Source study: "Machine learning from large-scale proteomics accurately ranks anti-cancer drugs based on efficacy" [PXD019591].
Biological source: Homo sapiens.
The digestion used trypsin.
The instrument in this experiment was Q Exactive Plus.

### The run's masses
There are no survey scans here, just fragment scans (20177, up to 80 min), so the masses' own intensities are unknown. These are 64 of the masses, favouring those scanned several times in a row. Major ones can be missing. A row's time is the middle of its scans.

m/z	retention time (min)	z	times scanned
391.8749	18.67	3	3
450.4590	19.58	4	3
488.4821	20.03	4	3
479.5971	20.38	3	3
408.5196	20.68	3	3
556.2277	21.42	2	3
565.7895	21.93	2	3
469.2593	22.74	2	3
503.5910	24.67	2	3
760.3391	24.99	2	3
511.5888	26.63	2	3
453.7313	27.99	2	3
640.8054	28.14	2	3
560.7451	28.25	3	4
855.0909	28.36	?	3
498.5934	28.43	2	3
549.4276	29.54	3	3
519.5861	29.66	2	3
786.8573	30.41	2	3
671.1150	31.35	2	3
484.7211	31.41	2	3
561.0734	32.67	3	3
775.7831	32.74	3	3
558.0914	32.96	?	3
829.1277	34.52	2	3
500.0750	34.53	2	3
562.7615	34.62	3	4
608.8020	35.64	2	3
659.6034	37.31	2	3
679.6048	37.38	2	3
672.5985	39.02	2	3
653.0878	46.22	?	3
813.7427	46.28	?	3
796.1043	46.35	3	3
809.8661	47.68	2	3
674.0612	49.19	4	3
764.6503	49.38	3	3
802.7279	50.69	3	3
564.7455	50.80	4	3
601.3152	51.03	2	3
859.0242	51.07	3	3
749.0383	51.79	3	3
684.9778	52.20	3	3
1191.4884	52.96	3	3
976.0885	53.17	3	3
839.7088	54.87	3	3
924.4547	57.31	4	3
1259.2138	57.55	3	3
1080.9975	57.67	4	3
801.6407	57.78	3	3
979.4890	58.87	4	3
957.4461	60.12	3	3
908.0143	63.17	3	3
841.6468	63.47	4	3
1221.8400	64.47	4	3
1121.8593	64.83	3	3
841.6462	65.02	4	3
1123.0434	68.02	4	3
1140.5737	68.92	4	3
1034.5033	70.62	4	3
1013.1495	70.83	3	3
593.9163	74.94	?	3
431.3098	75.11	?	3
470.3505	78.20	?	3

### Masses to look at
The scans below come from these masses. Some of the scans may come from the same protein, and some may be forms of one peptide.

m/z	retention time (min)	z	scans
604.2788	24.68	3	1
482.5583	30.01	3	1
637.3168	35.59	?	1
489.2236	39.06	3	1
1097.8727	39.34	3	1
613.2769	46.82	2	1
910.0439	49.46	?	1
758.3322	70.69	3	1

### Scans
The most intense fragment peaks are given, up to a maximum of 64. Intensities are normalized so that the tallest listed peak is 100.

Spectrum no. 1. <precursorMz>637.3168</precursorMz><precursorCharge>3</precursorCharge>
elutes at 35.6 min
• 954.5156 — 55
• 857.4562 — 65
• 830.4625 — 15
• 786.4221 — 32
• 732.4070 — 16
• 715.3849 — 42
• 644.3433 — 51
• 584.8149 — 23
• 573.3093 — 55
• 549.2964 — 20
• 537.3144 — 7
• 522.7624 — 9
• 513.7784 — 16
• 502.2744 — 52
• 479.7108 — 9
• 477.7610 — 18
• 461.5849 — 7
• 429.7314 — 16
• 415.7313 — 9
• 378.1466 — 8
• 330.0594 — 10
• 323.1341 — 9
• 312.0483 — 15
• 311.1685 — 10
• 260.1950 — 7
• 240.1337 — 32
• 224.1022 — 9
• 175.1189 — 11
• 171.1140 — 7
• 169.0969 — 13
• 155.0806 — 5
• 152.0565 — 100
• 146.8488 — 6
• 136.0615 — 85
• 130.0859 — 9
Interpretation: GS(+79.97)PGQRPPVPAAAAAGAQAR - 90%
From: Ankyrin repeat domain-containing protein SOWAHB (SOWAHB, A6NEL2)
Marked peaks:
m/z 155.0806: PG internal
m/z 169.0969: PA internal
m/z 175.1189: y1
m/z 224.1022: b3-H3PO4
m/z 240.1337: PAA internal
m/z 323.1341: b6-H2O++
m/z 429.7314: b9-H3PO4++
m/z 477.7610: y11++
m/z 502.2744: y5
m/z 513.7784: b11-H3PO4++
m/z 549.2964: b12-H3PO4++
m/z 573.3093: y6
m/z 584.8149: b13-H3PO4++
m/z 644.3433: y7
m/z 715.3849: y8
m/z 786.4221: y9
m/z 857.4562: y10
m/z 954.5156: y11

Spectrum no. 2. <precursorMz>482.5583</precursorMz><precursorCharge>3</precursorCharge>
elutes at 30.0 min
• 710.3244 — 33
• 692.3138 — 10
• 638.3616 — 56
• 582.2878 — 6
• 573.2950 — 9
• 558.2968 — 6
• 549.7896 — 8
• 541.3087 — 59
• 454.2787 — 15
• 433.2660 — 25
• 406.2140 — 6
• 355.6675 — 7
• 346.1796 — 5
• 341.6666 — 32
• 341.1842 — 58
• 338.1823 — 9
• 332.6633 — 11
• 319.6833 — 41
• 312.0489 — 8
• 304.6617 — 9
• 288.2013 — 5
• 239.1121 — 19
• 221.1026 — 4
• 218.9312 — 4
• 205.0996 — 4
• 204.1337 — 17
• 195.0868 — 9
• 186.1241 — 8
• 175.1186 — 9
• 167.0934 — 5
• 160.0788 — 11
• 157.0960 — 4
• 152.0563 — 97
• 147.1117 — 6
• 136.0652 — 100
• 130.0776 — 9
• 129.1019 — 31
Interpretation: MTHTVS(+79.97)APSLHGK - 60% or MTHT(+79.97)VSAPSLHGK - 25%
These differ only in where the modification sits.
From: Pleckstrin homology domain-containing family A member 7 (PLEKHA7, Q6IQ23)
Marked peaks, taking the likeliest candidate:
m/z 129.1019: y1-H2O
m/z 147.1117: y1
m/z 186.1241: y2-H2O
m/z 204.1337: y2
m/z 205.0996: a2
m/z 319.6833: y6++
m/z 338.1823: HTV internal
m/z 355.6675: b7-H3PO4++
m/z 454.2787: y4
m/z 541.3087: y5
m/z 558.2968: y11-H3PO4++
m/z 638.3616: y6
m/z 710.3244: b7-H3PO4

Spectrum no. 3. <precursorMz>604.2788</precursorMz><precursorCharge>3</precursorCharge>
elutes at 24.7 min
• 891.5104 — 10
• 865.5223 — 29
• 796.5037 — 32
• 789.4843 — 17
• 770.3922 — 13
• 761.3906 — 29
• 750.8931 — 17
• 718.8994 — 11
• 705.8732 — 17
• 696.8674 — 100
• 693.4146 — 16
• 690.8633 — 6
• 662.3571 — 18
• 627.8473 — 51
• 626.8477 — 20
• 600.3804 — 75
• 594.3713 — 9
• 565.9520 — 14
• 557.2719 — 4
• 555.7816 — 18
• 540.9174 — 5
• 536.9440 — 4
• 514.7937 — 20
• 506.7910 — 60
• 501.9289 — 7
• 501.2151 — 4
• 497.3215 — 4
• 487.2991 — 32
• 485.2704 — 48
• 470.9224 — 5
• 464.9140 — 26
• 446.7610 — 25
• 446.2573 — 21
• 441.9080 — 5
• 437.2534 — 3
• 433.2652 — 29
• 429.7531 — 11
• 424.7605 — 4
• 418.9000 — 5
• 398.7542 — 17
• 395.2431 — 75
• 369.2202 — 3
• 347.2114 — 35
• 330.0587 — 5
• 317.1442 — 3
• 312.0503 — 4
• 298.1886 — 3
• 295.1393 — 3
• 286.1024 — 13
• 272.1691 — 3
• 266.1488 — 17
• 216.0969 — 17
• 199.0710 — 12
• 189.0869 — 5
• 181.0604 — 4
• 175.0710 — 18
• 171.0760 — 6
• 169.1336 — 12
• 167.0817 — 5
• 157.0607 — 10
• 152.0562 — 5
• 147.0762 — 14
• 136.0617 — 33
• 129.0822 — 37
Interpretation: SSESS(+79.97)PQHPTPPARPR - 30% or SSES(+79.97)SPQHPTPPARPR - 15% or S(+79.97)SESSPQHPTPPARPR - 5%
These differ only in where the modification sits.
From: Dual specificity mitogen-activated protein kinase kinase 7 (MAP2K7, O14733), if the peptide is right
Marked peaks, taking the likeliest candidate:
m/z 147.0762: a2
m/z 157.0607: b2-H2O
m/z 175.0710: b2
m/z 272.1691: y2
m/z 286.1024: b3-H2O
m/z 347.2114: y6++
m/z 437.2534: y8-H2O++
m/z 446.2573: y8++
m/z 514.7937: y9++
m/z 693.4146: y6
m/z 891.5104: y8

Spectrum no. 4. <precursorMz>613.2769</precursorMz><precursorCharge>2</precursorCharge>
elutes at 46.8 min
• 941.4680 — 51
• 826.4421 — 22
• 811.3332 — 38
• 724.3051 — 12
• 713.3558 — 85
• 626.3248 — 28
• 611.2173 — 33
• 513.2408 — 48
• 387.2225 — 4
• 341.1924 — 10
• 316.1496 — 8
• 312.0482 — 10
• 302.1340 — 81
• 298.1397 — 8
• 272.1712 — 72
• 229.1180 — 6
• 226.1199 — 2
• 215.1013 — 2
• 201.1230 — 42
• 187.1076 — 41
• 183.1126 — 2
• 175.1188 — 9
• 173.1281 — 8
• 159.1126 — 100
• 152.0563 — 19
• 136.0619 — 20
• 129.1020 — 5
Interpretation: SVDISLGDS(+79.97)PR - 99%
From: Pleckstrin homology domain-containing family A member 7 (PLEKHA7, Q6IQ23)
Marked peaks:
m/z 159.1126: a2
m/z 173.1281: IS-CO internal
m/z 175.1188: y1
m/z 183.1126: IS-H2O internal
m/z 187.1076: b2
m/z 201.1230: IS internal
m/z 215.1013: VD internal
m/z 229.1180: DI internal
m/z 272.1712: y2
m/z 298.1397: DIS-H2O internal
m/z 302.1340: b3
m/z 316.1496: DIS internal
m/z 341.1924: y3-H3PO4
m/z 513.2408: y5-H3PO4
m/z 611.2173: y5
m/z 626.3248: y6-H3PO4
m/z 713.3558: y7-H3PO4
m/z 724.3051: y6
m/z 811.3332: y7
m/z 826.4421: y8-H3PO4
m/z 941.4680: y9-H3PO4

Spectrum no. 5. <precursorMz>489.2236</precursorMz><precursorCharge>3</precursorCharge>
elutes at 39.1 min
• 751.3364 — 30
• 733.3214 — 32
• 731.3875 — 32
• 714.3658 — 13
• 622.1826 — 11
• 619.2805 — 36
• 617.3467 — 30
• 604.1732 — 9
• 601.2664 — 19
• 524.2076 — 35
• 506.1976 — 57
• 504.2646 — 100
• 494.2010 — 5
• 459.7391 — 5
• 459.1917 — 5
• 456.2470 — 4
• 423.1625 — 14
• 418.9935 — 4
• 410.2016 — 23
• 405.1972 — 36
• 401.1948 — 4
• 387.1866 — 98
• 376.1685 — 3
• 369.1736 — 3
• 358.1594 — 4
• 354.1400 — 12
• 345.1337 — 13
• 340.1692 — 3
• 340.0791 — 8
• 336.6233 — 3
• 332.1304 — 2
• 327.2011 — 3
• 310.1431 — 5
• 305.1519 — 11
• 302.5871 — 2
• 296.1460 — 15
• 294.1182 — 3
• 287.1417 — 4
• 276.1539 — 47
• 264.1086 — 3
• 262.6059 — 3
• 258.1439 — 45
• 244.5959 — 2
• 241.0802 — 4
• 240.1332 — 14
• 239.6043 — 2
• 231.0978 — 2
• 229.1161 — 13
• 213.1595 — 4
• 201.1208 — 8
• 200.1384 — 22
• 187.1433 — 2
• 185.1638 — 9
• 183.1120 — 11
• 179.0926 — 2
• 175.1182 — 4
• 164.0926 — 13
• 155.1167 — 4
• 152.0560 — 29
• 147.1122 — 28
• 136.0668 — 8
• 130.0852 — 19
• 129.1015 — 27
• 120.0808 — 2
Interpretation: SS(+79.97)HETLNIVEEK - 55% or S(+79.97)SHETLNIVEEK - 40%
These differ only in where the modification sits.
From: Band 4.1-like protein 2 (EPB41L2, O43491)
Marked peaks, taking the likeliest candidate:
m/z 129.1015: y1-H2O
m/z 130.0852: y1-NH3
m/z 147.1122: y1
m/z 185.1638: IV-CO internal
m/z 201.1208: VE-CO internal
m/z 213.1595: IV internal
m/z 229.1161: VE internal
m/z 231.0978: ET internal
m/z 258.1439: y2-H2O
m/z 262.6059: b5-H3PO4++
m/z 276.1539: y2
m/z 294.1182: b3-H3PO4
m/z 302.5871: b5-H2O++
m/z 327.2011: NIV internal
m/z 358.1594: VEE internal
m/z 376.1685: b7-H3PO4++
m/z 387.1866: y3-H2O
m/z 405.1972: y3
m/z 423.1625: b4-H3PO4
m/z 504.2646: y4
m/z 524.2076: b5-H3PO4
m/z 604.1732: b5-H2O
m/z 617.3467: y5
m/z 622.1826: b5
m/z 714.3658: y6-NH3
m/z 731.3875: y6
m/z 751.3364: b7-H3PO4

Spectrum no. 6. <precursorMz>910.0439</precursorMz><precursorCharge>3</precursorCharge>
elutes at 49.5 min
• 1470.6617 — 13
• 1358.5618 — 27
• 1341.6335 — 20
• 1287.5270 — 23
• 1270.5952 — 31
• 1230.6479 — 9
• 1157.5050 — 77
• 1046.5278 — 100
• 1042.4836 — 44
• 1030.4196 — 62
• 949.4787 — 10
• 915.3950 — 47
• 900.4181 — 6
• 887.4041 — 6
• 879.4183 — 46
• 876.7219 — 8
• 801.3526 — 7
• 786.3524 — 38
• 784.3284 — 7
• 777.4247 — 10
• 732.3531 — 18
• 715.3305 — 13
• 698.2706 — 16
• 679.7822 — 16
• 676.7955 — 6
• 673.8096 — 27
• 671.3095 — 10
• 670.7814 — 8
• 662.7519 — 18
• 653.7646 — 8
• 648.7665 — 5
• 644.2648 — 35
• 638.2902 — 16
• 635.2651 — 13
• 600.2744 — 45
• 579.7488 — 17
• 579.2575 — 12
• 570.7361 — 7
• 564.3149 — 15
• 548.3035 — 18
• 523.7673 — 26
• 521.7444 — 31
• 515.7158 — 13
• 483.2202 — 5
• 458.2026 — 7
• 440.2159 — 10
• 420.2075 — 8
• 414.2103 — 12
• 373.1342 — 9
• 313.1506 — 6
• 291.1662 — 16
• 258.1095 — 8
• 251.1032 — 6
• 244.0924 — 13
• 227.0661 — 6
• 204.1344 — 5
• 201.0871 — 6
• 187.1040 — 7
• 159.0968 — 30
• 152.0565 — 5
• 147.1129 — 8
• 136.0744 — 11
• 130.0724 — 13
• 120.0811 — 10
Interpretation: GPDGLALPNNY(+79.97)C(+57.02)DFC(+57.02)LGDS(+79.97)KINK - 60%
From: Zinc finger protein ubi-d4 (DPF2, Q92785), if the peptide is right
Marked peaks:
m/z 120.0811: imm(F)
m/z 136.0744: imm(Y)
m/z 147.1129: y1
m/z 440.2159: b5
m/z 679.7822: y11-H2O++
m/z 949.4787: b10
m/z 1287.5270: y21++
m/z 1358.5618: y11-H2O

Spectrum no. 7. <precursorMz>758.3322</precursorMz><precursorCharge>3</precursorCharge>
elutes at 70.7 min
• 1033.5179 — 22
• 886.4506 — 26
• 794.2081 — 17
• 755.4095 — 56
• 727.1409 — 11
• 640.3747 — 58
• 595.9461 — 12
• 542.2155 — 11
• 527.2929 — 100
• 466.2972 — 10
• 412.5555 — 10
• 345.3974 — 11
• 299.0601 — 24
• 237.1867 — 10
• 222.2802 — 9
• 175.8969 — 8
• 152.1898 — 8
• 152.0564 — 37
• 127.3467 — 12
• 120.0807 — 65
Interpretation: S(+79.97)PYSPAEEDALFMDLPTGPR - 45% or SPYS(+79.97)PAEEDALFMDLPTGPR - 30% or SPY(+79.97)SPAEEDALFMDLPTGPR - 10%
These differ only in where the modification sits.
From: Pleckstrin homology domain-containing family A member 7 (PLEKHA7, Q6IQ23)
Marked peaks, taking the likeliest candidate:
m/z 120.0807: imm(F)
m/z 527.2929: y5
m/z 542.2155: PAEED internal
m/z 640.3747: y6
m/z 755.4095: y7
m/z 886.4506: y8
m/z 1033.5179: y9

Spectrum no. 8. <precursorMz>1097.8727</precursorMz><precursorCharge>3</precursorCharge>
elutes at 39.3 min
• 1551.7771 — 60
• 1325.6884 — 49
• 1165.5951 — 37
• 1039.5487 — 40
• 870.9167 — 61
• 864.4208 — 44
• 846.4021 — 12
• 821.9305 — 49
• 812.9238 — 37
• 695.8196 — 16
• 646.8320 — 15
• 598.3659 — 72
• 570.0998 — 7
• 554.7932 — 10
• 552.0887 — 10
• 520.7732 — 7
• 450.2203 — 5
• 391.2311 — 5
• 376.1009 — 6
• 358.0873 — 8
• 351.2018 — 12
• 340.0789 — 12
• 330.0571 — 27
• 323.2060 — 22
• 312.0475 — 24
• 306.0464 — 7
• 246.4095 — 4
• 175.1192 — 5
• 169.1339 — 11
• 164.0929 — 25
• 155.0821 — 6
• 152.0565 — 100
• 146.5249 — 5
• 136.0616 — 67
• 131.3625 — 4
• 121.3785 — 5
Interpretation: KYGGSVGSQPPPVAPEPGPVPSS(+79.97)PSQEPPTKR - 80% or KYGGSVGSQPPPVAPEPGPVPS(+79.97)SPSQEPPTKR - 10%
These differ only in where the modification sits.
From: UBX domain-containing protein 1 (UBXN1, Q04323)
Marked peaks, taking the likeliest candidate:
m/z 155.0821: PG internal
m/z 175.1192: y1
m/z 351.2018: PGPV internal
m/z 391.2311: PPPV internal
m/z 554.7932: y10-H3PO4++
m/z 598.3659: y5
m/z 646.8320: y12-H3PO4++
m/z 695.8196: y12++
m/z 821.9305: y16-H3PO4++
m/z 846.4021: b9-H2O
m/z 864.4208: b9
m/z 870.9167: y16++
m/z 1039.5487: y9
m/z 1325.6884: b14
m/z 1551.7771: b16

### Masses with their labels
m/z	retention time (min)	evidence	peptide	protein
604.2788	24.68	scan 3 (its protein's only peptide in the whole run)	SSESS(+79.97)PQHPTPPARPR (only a guess)	MAP2K7, if the peptide is right (rests on one peptide)
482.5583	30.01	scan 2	MTHTVS(+79.97)APSLHGK (site uncertain)	PLEKHA7
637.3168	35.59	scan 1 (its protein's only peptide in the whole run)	GS(+79.97)PGQRPPVPAAAAAGAQAR	SOWAHB (rests on one peptide)
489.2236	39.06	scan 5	SS(+79.97)HETLNIVEEK (site uncertain)	EPB41L2
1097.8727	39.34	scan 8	KYGGSVGSQPPPVAPEPGPVPSS(+79.97)PSQEPPTKR (site uncertain)	UBXN1
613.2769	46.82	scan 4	SVDISLGDS(+79.97)PR	PLEKHA7
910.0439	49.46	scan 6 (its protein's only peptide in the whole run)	GPDGLALPNNY(+79.97)C(+57.02)DFC(+57.02)LGDS(+79.97)KINK (uncertain)	DPF2, if the peptide is right (rests on one peptide)
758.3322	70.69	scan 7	S(+79.97)PYSPAEEDALFMDLPTGPR (site uncertain)	PLEKHA7

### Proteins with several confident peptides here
- Scans 2, 4 and 7: 3 peptides of Pleckstrin homology domain-containing family A member 7 (PLEKHA7, Q6IQ23). These scans cover residues 363-382, 604-614 and 638-650 of its 1121 residues.